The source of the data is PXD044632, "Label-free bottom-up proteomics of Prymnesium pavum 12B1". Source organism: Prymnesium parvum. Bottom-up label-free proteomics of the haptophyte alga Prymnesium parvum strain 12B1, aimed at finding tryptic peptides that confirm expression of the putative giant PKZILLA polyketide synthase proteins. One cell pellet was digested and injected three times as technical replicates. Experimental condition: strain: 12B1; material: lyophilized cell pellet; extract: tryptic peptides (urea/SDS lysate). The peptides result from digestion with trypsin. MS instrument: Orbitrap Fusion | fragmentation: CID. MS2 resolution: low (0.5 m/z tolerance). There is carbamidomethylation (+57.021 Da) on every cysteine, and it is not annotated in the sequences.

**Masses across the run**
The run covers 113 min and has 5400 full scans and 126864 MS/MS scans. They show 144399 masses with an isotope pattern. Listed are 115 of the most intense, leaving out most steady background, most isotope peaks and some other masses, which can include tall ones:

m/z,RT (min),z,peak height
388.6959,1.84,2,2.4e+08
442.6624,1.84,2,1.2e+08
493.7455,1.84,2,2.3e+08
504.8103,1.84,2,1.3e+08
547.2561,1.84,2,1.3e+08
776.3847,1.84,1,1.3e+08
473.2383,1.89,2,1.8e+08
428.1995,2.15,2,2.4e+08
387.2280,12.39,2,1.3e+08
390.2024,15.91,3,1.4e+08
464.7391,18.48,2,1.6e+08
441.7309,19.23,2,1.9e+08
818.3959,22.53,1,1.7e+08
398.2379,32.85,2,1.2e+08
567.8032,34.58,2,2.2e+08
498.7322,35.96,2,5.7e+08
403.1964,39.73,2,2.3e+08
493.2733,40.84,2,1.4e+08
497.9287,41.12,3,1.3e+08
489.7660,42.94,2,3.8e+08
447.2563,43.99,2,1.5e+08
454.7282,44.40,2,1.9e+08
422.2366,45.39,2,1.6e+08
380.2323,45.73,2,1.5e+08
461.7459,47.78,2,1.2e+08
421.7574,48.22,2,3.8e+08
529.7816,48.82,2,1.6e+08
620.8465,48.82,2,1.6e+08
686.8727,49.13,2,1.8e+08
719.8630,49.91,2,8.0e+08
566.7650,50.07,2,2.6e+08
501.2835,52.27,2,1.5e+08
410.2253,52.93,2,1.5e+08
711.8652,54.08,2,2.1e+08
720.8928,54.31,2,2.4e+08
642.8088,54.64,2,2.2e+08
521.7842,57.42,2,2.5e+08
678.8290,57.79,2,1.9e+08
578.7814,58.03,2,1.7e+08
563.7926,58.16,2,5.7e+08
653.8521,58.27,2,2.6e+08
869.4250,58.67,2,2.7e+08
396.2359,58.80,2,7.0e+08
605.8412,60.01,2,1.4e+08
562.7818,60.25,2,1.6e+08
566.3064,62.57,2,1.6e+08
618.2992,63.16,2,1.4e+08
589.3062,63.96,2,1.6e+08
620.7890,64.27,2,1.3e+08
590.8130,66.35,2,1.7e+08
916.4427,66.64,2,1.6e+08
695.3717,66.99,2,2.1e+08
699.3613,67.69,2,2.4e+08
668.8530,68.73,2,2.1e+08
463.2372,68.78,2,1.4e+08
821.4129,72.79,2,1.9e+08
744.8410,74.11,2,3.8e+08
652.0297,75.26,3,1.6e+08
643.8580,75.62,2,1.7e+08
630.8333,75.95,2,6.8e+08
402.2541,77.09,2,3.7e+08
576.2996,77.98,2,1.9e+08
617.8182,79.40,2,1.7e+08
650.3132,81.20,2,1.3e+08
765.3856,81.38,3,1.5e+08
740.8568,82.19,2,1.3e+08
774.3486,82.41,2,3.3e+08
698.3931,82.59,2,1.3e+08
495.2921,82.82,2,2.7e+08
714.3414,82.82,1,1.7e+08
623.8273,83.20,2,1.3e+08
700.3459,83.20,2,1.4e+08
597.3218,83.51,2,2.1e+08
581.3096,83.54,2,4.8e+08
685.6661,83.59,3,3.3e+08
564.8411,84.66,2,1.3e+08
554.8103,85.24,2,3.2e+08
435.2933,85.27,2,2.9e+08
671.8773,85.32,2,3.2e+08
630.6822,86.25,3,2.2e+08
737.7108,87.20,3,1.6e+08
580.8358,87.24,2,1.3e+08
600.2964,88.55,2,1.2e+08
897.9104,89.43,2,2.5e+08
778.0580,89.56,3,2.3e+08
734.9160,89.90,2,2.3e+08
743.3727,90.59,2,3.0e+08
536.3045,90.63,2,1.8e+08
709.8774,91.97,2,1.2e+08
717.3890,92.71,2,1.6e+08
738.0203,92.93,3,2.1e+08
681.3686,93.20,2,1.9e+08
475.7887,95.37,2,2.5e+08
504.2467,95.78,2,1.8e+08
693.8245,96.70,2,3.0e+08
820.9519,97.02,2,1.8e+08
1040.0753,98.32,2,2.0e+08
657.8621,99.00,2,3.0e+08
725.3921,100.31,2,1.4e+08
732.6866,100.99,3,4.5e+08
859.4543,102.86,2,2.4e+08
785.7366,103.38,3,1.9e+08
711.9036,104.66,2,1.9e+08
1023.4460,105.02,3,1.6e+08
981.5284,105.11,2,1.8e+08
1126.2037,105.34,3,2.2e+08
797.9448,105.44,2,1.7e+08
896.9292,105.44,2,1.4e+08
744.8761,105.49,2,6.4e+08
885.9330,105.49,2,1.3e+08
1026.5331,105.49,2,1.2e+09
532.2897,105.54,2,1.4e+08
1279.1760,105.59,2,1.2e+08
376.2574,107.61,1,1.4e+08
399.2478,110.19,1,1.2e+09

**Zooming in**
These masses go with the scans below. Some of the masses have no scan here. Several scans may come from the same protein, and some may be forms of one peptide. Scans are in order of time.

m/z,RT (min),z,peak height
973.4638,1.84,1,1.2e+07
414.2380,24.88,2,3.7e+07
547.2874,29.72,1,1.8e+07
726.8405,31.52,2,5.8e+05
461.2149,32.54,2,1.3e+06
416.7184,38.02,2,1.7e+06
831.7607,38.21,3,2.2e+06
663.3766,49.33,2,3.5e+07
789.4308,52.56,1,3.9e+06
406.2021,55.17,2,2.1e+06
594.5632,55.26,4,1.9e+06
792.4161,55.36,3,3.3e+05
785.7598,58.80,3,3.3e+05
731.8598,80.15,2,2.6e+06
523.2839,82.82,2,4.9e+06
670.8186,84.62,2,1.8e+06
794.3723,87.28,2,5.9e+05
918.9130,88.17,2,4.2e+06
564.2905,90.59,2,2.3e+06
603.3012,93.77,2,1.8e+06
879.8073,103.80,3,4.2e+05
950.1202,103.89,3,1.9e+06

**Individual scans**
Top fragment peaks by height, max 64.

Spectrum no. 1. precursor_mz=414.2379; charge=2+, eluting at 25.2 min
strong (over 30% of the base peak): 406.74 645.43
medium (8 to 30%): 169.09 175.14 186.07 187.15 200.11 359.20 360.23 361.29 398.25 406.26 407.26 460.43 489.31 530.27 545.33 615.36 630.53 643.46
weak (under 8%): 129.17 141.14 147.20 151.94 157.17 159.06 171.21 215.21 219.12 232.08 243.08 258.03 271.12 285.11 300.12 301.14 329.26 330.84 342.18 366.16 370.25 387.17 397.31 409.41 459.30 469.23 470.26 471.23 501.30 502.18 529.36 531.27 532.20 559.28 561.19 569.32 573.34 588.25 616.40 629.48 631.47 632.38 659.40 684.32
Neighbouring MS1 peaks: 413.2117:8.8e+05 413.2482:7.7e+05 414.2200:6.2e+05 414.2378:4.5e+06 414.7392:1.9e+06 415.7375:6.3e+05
Labelled peaks: none made
Peptide matches: unassigned

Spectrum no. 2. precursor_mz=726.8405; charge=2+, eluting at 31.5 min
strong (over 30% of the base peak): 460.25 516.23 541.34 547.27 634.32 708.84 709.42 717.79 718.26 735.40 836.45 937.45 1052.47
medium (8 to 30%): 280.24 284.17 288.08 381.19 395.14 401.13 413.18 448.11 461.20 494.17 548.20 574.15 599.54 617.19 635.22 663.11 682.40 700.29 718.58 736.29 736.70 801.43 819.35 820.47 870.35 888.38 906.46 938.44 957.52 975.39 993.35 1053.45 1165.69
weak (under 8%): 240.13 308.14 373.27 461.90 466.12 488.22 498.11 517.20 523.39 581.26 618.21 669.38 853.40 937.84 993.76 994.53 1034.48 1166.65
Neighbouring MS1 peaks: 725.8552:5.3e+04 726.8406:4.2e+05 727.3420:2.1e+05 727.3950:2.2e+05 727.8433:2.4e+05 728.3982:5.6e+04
Labelled peaks: none made
Peptide matches: no reliable match

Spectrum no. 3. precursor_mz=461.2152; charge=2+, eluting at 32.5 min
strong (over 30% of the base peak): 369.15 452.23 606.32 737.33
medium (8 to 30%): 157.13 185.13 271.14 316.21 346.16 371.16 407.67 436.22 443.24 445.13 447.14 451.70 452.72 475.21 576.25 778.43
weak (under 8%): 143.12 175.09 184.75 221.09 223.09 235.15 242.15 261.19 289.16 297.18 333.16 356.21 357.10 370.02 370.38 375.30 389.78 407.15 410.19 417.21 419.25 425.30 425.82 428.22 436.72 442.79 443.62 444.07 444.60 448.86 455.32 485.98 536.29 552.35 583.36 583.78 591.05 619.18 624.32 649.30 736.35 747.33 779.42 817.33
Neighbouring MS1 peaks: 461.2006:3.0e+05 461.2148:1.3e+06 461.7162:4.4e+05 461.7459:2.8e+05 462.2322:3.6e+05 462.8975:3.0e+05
Labelled peaks:
- a2 or y1-H2O, 157.13
- y1, 175.09
- b2, 185.13
- y2-H2O, 271.14
- y2, 289.16
- b3, 316.21
- y3, 346.16
- y6++, 369.15
- a4, 419.25
- b4, 447.14
- precursor-H2O++, 452.23
- y4, 475.21
- b5, 576.25
- y5, 606.32
- y6, 737.33
- b7, 747.33
Peptide matches:
- AIMMEGNR | 99%
Protein: cGMP-dependent protein kinase (AB1Y20_009319, A0AB34K408)

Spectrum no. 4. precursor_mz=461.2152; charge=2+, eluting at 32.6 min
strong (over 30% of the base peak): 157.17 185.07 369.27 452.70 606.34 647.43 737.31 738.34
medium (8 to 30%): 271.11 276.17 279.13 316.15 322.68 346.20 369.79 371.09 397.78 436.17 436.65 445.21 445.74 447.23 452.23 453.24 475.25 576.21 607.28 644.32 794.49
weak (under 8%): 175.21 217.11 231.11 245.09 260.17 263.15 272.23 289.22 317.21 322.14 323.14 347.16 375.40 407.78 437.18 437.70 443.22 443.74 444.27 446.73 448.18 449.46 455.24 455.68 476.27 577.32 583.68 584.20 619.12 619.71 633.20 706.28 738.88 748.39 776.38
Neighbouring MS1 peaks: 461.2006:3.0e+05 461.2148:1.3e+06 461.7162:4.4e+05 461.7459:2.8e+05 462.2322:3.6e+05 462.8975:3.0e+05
The same precursor as scan 3 and at about the same time. The peaks in common include that scan's b5, y1, y2, y3, y4, y5, y6 and y6++.
Labelled peaks:
- a2, 157.17
- y1, 175.21
- b2, 185.07
- y2-H2O, 271.11
- y2, 289.22
- b3, 316.15
- y3, 346.20
- y6++, 369.27
- b4, 447.23
- precursor-H2O++, 452.70
- y4, 475.25
- y4 iso1, 476.27
- b5, 576.21
- y5, 606.34
- y5 iso1, 607.28
- b6, 633.20
- y6, 737.31
- y6 iso1, 738.34
Peptide matches:
- AIMMEGNR | 99%
Protein: cGMP-dependent protein kinase (AB1Y20_009319, A0AB34K408)

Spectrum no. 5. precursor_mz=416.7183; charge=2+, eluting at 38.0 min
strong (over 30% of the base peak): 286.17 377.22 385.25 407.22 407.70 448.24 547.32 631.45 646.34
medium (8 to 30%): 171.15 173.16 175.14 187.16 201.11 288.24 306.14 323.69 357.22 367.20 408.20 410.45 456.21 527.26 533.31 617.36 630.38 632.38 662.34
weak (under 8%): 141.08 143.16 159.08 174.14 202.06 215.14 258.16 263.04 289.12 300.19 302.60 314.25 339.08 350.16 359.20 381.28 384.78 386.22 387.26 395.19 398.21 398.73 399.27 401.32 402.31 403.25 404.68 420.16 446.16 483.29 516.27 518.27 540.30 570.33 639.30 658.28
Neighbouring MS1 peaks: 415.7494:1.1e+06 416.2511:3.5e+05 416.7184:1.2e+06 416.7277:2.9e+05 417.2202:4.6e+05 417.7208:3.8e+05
Labelled peaks:
- a2, 159.08
- y1, 175.14
- b2, 187.16
- a3, 258.16
- b3, 286.17
- y2-H2O, 288.24
- y2, 306.14
- y6++, 323.69
- a4, 357.22
- y3-H2O, 359.20
- b4-H2O, 367.20
- y3, 377.22
- b4, 385.25
- b4 iso1, 386.22
- precursor-H2O++, 407.22
- y4, 448.24
- b5, 456.21
- b6, 527.26
- y5, 547.32
- a7, 630.38
- y6, 646.34
- b7, 658.28
Peptide matches:
- ADVVAAMR | 99%
Protein: cGMP-dependent protein kinase (AB1Y20_009319, A0AB34K408)

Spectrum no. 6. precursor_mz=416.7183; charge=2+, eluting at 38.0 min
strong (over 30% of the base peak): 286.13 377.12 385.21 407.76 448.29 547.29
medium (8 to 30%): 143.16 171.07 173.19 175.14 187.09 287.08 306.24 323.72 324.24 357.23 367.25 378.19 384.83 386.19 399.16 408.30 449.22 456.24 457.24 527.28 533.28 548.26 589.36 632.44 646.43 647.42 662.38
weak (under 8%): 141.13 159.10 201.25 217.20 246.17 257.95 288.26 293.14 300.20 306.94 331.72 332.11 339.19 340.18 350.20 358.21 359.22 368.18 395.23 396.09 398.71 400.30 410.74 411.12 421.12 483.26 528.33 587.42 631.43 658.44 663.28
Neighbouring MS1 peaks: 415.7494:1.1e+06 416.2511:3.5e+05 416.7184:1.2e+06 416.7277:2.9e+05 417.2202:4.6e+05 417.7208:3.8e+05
Same precursor as scan 5 and at about the same time. Recurring here: scan 5's b7, y1, y2, y3, y4, y5, y6 and y6++.
Labelled peaks:
- a2, 159.10
- y1, 175.14
- b2, 187.09
- b3, 286.13
- y2, 306.24
- y6++, 323.72
- a4, 357.23
- y3-H2O, 359.22
- b4-H2O, 367.25
- b4-H2O iso1, 368.18
- y3, 377.12
- y3 iso1, 378.19
- b4, 385.21
- b4 iso1, 386.19
- precursor-H2O++, 407.76
- y4, 448.29
- y4 iso1, 449.22
- b5, 456.24
- b5 iso1, 457.24
- b6, 527.28
- b6 iso1, 528.33
- y5, 547.29
- y5 iso1, 548.26
- y6, 646.43
- y6 iso1, 647.42
- b7, 658.44
Peptide matches:
- ADVVAAMR | 99%
Protein: cGMP-dependent protein kinase (AB1Y20_009319, A0AB34K408)

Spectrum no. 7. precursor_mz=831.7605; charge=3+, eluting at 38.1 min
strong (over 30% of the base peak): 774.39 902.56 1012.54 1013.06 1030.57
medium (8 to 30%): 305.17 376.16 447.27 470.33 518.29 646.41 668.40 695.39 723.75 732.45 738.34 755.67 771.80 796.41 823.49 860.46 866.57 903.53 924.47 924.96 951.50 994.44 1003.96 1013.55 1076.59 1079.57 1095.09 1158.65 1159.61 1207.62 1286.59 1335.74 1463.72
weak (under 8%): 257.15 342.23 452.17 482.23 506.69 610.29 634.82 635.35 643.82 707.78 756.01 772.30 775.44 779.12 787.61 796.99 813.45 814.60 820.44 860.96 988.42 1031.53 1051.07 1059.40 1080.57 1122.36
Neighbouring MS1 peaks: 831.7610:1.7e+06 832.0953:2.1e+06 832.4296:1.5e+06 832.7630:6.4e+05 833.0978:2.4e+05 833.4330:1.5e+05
Labelled peaks:
- y3, 305.17
- b3, 342.23
- y4, 376.16
- y5, 447.27
- b4, 470.33
- y6, 518.29
- y12-H2O++, 634.82
- y12++, 643.82
- y7, 646.41
- b11++, 668.40
- b6, 695.39
- y13++, 707.78
- b12++, 732.45
- y14++, 771.80
- y8, 774.39
- y8 iso1, 775.44
- b13++, 796.41
- b7, 823.49
- b14++, 860.46
- y9, 902.56
- y9 iso1, 903.53
- b15++, 924.47
- b8, 951.50
- b16++, 988.42
- y18-NH3++ or y18-H2O++, 1003.96
- y18++, 1012.54
- y10, 1030.57
- y10 iso1, 1031.53
- b18++, 1059.40
- y19++, 1076.59
- b9, 1079.57
- b9 iso1, 1080.57
- b19++, 1095.09
- y11, 1158.65
- y11 iso1, 1159.61
- b10, 1207.62
- y12, 1286.59
- b11, 1335.74
- b12, 1463.72
Peptide matches:
- LDLKPQQQQQQQQQQQAAASAK | 99%
Protein: cGMP-dependent protein kinase (AB1Y20_009319, A0AB34K408)

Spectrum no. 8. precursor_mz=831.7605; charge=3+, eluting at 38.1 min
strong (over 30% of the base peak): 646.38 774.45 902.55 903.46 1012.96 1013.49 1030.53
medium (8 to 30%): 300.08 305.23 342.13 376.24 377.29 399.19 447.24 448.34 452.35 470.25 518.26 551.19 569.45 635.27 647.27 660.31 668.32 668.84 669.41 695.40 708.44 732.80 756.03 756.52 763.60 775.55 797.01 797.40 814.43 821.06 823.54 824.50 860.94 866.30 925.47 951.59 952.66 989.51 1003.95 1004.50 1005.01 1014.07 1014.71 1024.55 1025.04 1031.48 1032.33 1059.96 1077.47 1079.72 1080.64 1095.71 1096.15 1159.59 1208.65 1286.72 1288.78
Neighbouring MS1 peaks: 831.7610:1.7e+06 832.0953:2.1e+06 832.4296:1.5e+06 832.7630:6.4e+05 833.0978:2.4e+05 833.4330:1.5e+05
Same precursor as scan 7 and at about the same time. Shared peaks include scan 7's y5, y6, y7, y8, y9, y10, y12 and y18++.
Labelled peaks:
- y3, 305.23
- b3, 342.13
- y4, 376.24
- y5, 447.24
- b4-H2O, 452.35
- b4, 470.25
- y6, 518.26
- y7, 646.38
- y7 iso1, 647.27
- b11++, 668.32
- b6, 695.40
- y8, 774.45
- b7, 823.54
- b14++, 860.94
- y9, 902.55
- b8, 951.59
- b8 iso1, 952.66
- y18++, 1012.96
- y10-NH3, 1013.49
- y10, 1030.53
- y10 iso1, 1031.48
- b9, 1079.72
- y12, 1286.72
Peptide matches:
- LDLKPQQQQQQQQQQQAAASAK | 99%
Protein: cGMP-dependent protein kinase (AB1Y20_009319, A0AB34K408)

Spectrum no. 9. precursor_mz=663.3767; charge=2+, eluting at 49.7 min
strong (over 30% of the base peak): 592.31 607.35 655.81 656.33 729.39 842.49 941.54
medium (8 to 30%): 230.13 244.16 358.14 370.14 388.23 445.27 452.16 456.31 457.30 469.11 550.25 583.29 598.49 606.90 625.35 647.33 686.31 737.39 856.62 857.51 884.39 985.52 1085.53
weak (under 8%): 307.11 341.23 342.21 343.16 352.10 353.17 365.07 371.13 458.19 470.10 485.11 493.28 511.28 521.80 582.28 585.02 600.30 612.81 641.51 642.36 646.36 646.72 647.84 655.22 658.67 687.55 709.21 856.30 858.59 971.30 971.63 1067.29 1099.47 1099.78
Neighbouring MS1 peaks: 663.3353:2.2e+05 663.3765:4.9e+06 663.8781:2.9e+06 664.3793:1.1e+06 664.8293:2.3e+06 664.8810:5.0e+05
Labelled peaks: none made
Peptide matches: not identified

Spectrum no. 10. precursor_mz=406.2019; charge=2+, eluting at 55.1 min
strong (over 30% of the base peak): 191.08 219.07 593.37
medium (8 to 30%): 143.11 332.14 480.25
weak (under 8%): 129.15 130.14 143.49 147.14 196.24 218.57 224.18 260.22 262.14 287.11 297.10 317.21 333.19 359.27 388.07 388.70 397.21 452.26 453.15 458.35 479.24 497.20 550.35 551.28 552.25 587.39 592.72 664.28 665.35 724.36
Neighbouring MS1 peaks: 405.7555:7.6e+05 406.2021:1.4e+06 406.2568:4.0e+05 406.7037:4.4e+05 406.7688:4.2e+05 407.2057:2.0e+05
Labelled peaks:
- y1, 147.14
- a2, 191.08
- b2, 219.07
- y2, 262.14
- b3, 332.14
- y3, 333.19
- precursor-H2O++, 397.21
- b4, 479.24
- y4, 480.25
- y5, 593.37
- b6, 665.35
Peptide matches:
- SMLFADK | 99%
Protein: Cation-transporting P-type ATPase N-terminal domain-containing protein (AB1Y20_012742, A0AB34IM98)

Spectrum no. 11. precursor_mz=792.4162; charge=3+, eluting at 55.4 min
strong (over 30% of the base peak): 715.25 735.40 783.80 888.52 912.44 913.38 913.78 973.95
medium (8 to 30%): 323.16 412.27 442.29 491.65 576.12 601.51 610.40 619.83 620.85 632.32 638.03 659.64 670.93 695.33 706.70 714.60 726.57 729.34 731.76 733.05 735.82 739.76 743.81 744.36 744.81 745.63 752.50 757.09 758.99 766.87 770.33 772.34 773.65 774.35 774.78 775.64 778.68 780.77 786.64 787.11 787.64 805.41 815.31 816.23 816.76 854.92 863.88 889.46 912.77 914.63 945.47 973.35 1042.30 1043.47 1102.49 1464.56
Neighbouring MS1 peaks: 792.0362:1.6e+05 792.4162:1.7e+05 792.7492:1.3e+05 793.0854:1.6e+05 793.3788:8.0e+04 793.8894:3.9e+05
Labelled peaks:
- b5-H2O, 412.27
- y16+++, 576.12
- b7-H2O, 632.32
- y6, 714.60
- y21+++ or y14-H2O++, 735.40
- y14++, 744.81
- y22+++, 758.99
- b16++, 780.77
- y7, 815.31
- y16++, 863.88
- b9, 888.52
- b9 iso1, 889.46
- y8, 912.44
- y17++, 945.47
- y18++, 973.95
- b11, 1042.30
- y21++, 1102.49
Peptide matches:
- TASGIGYHTPGPPVKPTPTNLNR | 90%
Protein: Cation-transporting P-type ATPase N-terminal domain-containing protein (AB1Y20_012742, A0AB34IM98)

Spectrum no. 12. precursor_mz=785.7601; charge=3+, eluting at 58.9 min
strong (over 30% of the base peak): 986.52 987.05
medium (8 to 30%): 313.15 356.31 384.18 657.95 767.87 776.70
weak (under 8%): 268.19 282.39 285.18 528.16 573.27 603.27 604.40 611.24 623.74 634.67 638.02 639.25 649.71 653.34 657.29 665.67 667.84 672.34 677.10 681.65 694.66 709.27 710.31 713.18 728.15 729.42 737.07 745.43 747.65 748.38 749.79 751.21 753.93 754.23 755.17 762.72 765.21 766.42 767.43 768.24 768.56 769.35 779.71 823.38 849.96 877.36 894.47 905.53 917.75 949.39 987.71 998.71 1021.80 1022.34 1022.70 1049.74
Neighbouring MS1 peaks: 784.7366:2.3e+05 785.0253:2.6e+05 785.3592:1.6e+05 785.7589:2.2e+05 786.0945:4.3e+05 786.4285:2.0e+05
Labelled peaks:
- b4, 313.15
- b5, 384.18
- y6, 657.29
- y20+++, 657.95
- b9, 710.31
- y8-H2O, 767.43
- b17-H2O++, 776.70
- y16++, 823.38
- y20++, 986.52
Peptide matches:
- GIAAAPSAAPSQPRPPTAGPVTNVK | 90%
Protein: SAP domain-containing protein (AB1Y20_021268, A0AB34JI94)

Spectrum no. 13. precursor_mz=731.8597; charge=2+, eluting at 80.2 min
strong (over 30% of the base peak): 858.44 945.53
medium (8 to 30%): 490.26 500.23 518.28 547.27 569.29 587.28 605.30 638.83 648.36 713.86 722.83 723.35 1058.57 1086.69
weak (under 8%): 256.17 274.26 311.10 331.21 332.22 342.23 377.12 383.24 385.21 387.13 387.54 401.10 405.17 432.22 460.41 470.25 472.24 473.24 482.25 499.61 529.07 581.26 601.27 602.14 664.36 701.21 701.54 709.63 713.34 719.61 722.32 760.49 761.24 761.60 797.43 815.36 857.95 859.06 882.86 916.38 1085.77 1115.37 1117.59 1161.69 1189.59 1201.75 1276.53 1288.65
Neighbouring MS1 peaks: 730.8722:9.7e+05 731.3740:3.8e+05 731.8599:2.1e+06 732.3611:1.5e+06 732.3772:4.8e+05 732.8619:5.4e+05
Labelled peaks:
- b3-H2O, 256.17
- b3, 274.26
- a4, 377.12
- b4-H2O, 387.13
- b4, 405.17
- y3, 432.22
- y8++, 473.24
- a5, 490.26
- b5-H2O, 500.23
- b5, 518.28
- y4, 547.27
- b6-H2O, 587.28
- b6, 605.30
- y11++, 638.83
- y5, 648.36
- precursor-H2O++, 722.83
- b8-H2O, 797.43
- b8, 815.36
- y7, 858.44
- b9, 916.38
- y8, 945.53
- y9, 1058.57
- y10, 1189.59
- b12, 1288.65
Peptide matches:
- SVSMLSPLTDEQR | 99%
Protein: cGMP-dependent protein kinase (AB1Y20_009319, A0AB34K408)

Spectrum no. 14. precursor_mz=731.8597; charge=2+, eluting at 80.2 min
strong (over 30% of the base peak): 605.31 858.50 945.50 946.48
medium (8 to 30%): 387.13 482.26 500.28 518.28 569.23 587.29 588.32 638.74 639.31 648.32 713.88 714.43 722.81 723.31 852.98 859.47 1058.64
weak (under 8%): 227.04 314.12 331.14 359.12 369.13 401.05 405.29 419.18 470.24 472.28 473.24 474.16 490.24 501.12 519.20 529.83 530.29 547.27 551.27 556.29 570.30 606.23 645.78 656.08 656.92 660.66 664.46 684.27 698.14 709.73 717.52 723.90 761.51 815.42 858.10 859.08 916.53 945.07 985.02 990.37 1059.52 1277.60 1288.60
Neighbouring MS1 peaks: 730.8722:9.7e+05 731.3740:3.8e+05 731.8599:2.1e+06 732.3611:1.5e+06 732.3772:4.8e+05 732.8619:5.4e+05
The same precursor as scan 13 and at about the same time. The peaks in common include that scan's b12, y4, y5, y7, y8, y8++, y9 and y11++.
Labelled peaks:
- b4-H2O, 387.13
- b4, 405.29
- y8++, 473.24
- a5, 490.24
- b5-H2O, 500.28
- b5-H2O iso1, 501.12
- b5, 518.28
- b5 iso1, 519.20
- y9++, 529.83
- y4-NH3, 530.29
- y4, 547.27
- b6-H2O, 587.29
- b6-H2O iso1, 588.32
- b6, 605.31
- b6 iso1, 606.23
- y11++, 638.74
- y5, 648.32
- b7-H2O, 684.27
- precursor-H2O++, 722.81
- y6, 761.51
- b8, 815.42
- y7, 858.50
- b9, 916.53
- y8, 945.50
- y8 iso1, 946.48
- y9, 1058.64
- y9 iso1, 1059.52
- b12, 1288.60
Peptide matches:
- SVSMLSPLTDEQR | 99%
Protein: cGMP-dependent protein kinase (AB1Y20_009319, A0AB34K408)

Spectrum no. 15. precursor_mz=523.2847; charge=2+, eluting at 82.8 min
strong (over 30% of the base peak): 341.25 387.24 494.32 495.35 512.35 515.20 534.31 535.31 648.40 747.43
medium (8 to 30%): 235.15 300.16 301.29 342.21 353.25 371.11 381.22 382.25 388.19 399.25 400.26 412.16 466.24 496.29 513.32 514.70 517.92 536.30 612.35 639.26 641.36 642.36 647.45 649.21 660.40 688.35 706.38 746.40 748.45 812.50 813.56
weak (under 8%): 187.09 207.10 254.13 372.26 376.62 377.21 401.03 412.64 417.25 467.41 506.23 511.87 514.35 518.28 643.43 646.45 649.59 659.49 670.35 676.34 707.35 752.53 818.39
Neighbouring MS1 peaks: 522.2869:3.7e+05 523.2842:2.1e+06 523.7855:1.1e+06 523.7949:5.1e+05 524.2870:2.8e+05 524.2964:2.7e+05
Labelled peaks:
- b2, 187.09
- b3, 300.16
- b4-H2O, 381.22
- y3, 387.24
- b4, 399.25
- b5-H2O, 494.32
- b5, 512.35
- y4, 534.31
- b6-H2O, 641.36
- y5, 647.45
- b6, 659.49
- y6, 746.40
Peptide matches:
- EGIVIFPDR | 99%
Protein: Cation-transporting P-type ATPase N-terminal domain-containing protein (AB1Y20_012742, A0AB34IM98)

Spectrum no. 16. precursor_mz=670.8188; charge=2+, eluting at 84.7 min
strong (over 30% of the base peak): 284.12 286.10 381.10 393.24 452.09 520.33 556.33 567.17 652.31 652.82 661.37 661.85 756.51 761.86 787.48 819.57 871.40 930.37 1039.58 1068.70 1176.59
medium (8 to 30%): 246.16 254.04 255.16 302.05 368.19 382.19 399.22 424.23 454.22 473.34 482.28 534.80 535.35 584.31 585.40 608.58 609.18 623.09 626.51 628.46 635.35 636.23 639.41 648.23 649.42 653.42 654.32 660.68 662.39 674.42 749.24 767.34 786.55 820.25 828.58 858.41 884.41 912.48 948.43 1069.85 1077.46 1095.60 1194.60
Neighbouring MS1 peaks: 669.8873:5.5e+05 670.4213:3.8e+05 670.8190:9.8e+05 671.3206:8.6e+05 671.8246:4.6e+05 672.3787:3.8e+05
Labelled peaks:
- y2, 246.16
- b3-H2O, 284.12
- b3, 302.05
- b4-H2O, 381.10
- b4-H2O iso1, 382.19
- y3, 393.24
- b4, 399.22
- b5-H2O, 452.09
- y9++, 520.33
- y4, 556.33
- b6-H2O, 567.17
- b7-H2O, 654.32
- precursor-H2O++, 661.37
- y6, 756.51
- b8-H2O, 767.34
- y7, 871.40
- b9-H2O, 930.37
- b9, 948.43
- y9, 1039.58
- b10-H2O, 1077.46
- b10, 1095.60
- b11 or y11-NH3, 1194.60
Peptide matches:
- EGDPADSLYFVK | 99%
Protein: cGMP-dependent protein kinase (AB1Y20_009319, A0AB34K408)

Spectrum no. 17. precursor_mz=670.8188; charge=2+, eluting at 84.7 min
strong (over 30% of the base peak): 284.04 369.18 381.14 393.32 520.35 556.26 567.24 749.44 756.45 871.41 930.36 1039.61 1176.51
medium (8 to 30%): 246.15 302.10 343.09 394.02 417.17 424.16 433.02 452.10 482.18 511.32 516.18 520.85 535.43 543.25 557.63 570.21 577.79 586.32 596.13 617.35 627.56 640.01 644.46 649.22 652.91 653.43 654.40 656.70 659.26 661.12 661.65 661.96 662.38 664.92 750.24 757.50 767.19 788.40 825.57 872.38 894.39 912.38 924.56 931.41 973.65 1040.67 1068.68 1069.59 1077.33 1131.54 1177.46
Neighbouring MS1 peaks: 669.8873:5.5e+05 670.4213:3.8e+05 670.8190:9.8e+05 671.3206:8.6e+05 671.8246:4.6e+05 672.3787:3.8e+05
Same precursor as scan 16 and at about the same time. Recurring here: scan 16's b3, y2, y3, y4, y6, y7, y9 and y9++.
Labelled peaks:
- y2, 246.15
- b3-H2O, 284.04
- b3, 302.10
- b4-H2O, 381.14
- y3, 393.32
- b5-H2O, 452.10
- y9++, 520.35
- y4, 556.26
- b6-H2O, 567.24
- y10++, 577.79
- b7-H2O, 654.40
- precursor-H2O++, 661.96
- y6, 756.45
- y6 iso1, 757.50
- y7, 871.41
- y7 iso1, 872.38
- b9-H2O, 930.36
- b9-H2O iso1, 931.41
- y9, 1039.61
- y9 iso1, 1040.67
- b11-H2O, 1176.51
- b11-H2O iso1, 1177.46
Peptide matches:
- EGDPADSLYFVK | 99%
Protein: cGMP-dependent protein kinase (AB1Y20_009319, A0AB34K408)

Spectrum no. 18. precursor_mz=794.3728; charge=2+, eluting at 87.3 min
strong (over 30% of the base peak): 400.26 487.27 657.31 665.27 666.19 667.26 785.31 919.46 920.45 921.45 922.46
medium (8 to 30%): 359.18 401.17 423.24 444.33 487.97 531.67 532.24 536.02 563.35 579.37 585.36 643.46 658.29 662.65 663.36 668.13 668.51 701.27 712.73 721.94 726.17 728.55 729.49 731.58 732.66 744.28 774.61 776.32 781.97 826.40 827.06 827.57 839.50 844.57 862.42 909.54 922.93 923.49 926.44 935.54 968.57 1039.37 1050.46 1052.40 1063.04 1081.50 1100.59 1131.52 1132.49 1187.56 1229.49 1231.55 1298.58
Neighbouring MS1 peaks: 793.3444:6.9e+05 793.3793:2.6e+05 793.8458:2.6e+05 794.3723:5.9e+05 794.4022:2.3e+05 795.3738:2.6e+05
Labelled peaks:
- y3, 359.18
- y5, 579.37
- y6, 726.17
- precursor-H2O++, 785.31
- y7, 839.50
- b9, 862.42
- y8, 926.44
- y9, 1039.37
- b12, 1229.49
- b13-H2O, 1298.58
Peptide matches:
- GGTFGELSLM(ox)YGSPR | 90%
Protein: cGMP-dependent protein kinase (AB1Y20_009319, A0AB34K408)

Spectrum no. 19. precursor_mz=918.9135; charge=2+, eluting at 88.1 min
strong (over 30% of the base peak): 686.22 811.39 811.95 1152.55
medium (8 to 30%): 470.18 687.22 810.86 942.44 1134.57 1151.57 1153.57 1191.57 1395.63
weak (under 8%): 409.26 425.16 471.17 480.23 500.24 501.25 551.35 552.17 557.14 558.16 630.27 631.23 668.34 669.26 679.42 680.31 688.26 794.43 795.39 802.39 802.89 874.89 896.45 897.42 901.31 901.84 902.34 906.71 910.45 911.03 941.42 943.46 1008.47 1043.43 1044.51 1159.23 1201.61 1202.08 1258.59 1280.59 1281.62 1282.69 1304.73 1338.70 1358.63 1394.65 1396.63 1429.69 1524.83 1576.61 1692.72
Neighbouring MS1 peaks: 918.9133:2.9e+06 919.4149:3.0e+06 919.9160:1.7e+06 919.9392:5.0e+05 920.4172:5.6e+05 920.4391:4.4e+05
Labelled peaks:
- y3, 409.26
- b4-H2O, 425.16
- y4, 480.23
- b5, 500.24
- y5, 551.35
- b6, 557.14
- b7-H2O, 668.34
- b7-H2O iso1, 669.26
- y6, 679.42
- b7, 686.22
- y7, 794.43
- y15++, 810.86
- b9, 896.45
- y8, 941.42
- b10, 1043.43
- y10-NH3, 1134.57
- y10, 1151.57
- a12, 1258.59
- y11, 1280.59
- y13, 1394.65
Peptide matches:
- TDPEGGEPIFDQAAFDK | 99%
Protein: Cation-transporting P-type ATPase N-terminal domain-containing protein (AB1Y20_012742, A0AB34IM98)

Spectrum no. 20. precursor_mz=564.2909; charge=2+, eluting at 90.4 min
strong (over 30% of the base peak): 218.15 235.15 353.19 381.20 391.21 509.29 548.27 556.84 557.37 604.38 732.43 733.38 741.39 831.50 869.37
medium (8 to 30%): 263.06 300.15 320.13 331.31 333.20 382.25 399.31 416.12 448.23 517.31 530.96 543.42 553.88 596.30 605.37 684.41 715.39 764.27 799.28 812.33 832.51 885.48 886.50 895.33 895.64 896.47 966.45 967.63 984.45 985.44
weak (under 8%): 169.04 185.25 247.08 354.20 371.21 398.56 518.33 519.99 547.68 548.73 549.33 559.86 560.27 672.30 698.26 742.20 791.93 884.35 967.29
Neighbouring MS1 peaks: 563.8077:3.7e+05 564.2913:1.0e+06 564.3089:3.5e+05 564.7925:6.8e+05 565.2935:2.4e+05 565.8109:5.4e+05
Labelled peaks: none made
Peptide matches: unknown

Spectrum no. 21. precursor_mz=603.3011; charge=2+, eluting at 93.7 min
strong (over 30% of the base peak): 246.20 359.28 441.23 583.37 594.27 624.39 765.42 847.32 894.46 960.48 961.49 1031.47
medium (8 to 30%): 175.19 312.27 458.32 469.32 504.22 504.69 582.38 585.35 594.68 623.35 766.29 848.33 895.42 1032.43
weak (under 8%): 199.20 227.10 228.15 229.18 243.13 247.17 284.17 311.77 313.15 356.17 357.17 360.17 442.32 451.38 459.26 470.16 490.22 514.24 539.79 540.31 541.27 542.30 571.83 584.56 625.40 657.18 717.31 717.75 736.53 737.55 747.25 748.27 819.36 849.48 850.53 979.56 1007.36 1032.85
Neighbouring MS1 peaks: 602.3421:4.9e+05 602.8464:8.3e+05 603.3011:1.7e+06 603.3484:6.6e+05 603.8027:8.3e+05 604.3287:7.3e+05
Labelled peaks: none made
Peptide matches: no confident match

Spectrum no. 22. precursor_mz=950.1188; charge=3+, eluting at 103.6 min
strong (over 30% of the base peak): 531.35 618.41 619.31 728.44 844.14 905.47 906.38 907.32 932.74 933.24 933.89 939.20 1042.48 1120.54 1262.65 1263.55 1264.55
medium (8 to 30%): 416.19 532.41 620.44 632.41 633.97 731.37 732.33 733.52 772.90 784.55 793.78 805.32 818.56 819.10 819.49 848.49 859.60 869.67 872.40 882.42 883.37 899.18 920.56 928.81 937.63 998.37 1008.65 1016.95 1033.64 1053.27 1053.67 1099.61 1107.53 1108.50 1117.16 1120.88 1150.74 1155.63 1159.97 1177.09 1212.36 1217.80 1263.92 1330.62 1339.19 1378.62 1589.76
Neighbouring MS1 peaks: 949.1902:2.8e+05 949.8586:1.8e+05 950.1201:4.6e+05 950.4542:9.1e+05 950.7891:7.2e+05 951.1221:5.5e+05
Labelled peaks:
- y3, 416.19
- y4, 531.35
- y5, 618.41
- b6, 632.41
- y6, 731.37
- b15++, 793.78
- y7, 818.56
- b8, 882.42
- b17++, 899.18
- y8, 905.47
- y17++, 933.89
- b22-H2O++, 1150.74
- b22++, 1159.97
- y11, 1262.65
- y11 iso1, 1263.55
Peptide matches:
- SDEATQHITEATSTNPLFSSLSDLQR | 90%
Protein: cGMP-dependent protein kinase (AB1Y20_009319, A0AB34K408)

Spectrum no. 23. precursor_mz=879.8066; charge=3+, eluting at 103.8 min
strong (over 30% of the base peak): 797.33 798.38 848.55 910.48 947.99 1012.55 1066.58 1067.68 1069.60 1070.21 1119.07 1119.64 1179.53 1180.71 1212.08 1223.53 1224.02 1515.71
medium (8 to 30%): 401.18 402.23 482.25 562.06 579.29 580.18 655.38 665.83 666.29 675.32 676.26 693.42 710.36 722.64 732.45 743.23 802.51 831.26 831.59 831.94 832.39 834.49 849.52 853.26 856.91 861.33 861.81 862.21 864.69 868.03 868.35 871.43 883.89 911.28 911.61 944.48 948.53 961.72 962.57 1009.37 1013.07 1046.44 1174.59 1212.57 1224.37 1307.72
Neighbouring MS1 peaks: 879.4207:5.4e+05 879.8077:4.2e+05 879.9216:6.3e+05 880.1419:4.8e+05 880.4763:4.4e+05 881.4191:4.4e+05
Labelled peaks:
- b4 or y3, 401.18
- b5-H2O or y13+++, 482.25
- y12++, 665.83
- y13++, 722.64
- b7, 743.23
- b16-H2O++, 831.94
- b8, 871.43
- y16++, 883.89
- y17++, 947.99
- y19++, 1069.60
- y20++ or b21++, 1119.07
- y22++, 1212.08
- b12, 1307.72
Peptide matches:
- LTSVVNEQPLLIGSNDRDAVDLLR | 90%
Protein: Protein ENHANCED DISEASE RESISTANCE 2 C-terminal domain-containing protein (AB1Y20_001439, A0AB34K7R7)

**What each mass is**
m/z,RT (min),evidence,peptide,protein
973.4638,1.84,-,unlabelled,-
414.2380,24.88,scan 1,unlabelled,-
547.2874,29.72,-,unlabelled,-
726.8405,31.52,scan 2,unlabelled,-
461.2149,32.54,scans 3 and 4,AIMMEGNR,cGMP-dependent protein kinase (A0AB34K408)
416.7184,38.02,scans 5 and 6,ADVVAAMR,cGMP-dependent protein kinase (A0AB34K408)
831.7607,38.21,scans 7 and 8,LDLKPQQQQQQQQQQQAAASAK,cGMP-dependent protein kinase (A0AB34K408)
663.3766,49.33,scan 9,unlabelled,-
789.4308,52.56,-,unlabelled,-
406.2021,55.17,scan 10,SMLFADK,Cation-transporting P-type ATPase N-terminal domain-containing protein (A0AB34IM98)
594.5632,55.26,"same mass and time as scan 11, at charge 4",TASGIGYHTPGPPVKPTPTNLNR,Cation-transporting P-type ATPase N-terminal domain-containing protein (A0AB34IM98)
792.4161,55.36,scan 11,TASGIGYHTPGPPVKPTPTNLNR,Cation-transporting P-type ATPase N-terminal domain-containing protein (A0AB34IM98)
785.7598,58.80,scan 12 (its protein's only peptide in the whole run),GIAAAPSAAPSQPRPPTAGPVTNVK,SAP domain-containing protein (A0AB34JI94) (rests on one peptide)
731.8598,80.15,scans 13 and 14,SVSMLSPLTDEQR,cGMP-dependent protein kinase (A0AB34K408)
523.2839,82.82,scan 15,EGIVIFPDR,Cation-transporting P-type ATPase N-terminal domain-containing protein (A0AB34IM98)
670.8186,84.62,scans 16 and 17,EGDPADSLYFVK,cGMP-dependent protein kinase (A0AB34K408)
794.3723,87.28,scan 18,GGTFGELSLM(ox)YGSPR,cGMP-dependent protein kinase (A0AB34K408)
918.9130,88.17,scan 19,TDPEGGEPIFDQAAFDK,Cation-transporting P-type ATPase N-terminal domain-containing protein (A0AB34IM98)
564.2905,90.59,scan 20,unlabelled,-
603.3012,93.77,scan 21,unlabelled,-
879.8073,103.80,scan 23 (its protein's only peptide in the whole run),LTSVVNEQPLLIGSNDRDAVDLLR,Protein ENHANCED DISEASE RESISTANCE 2 C-terminal domain-containing protein (A0AB34K7R7) (rests on one peptide)
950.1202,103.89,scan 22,SDEATQHITEATSTNPLFSSLSDLQR,cGMP-dependent protein kinase (A0AB34K408)

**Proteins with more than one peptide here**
- Scans 3, 4, 5, 6, 7, 8, 13, 14, 16, 17, 18 and 22: 7 peptides of cGMP-dependent protein kinase (AB1Y20_009319, A0AB34K408). These scans cover residues 31-52, 81-114, 160-174, 196-203, 215-227 and 248-259 of its 788 residues.
- Scans 10, 11, 15 and 19: 4 peptides of Cation-transporting P-type ATPase N-terminal domain-containing protein (AB1Y20_012742, A0AB34IM98). These scans cover residues 686-702, 728-734, 743-751 and 1080-1102 of its 1106 residues.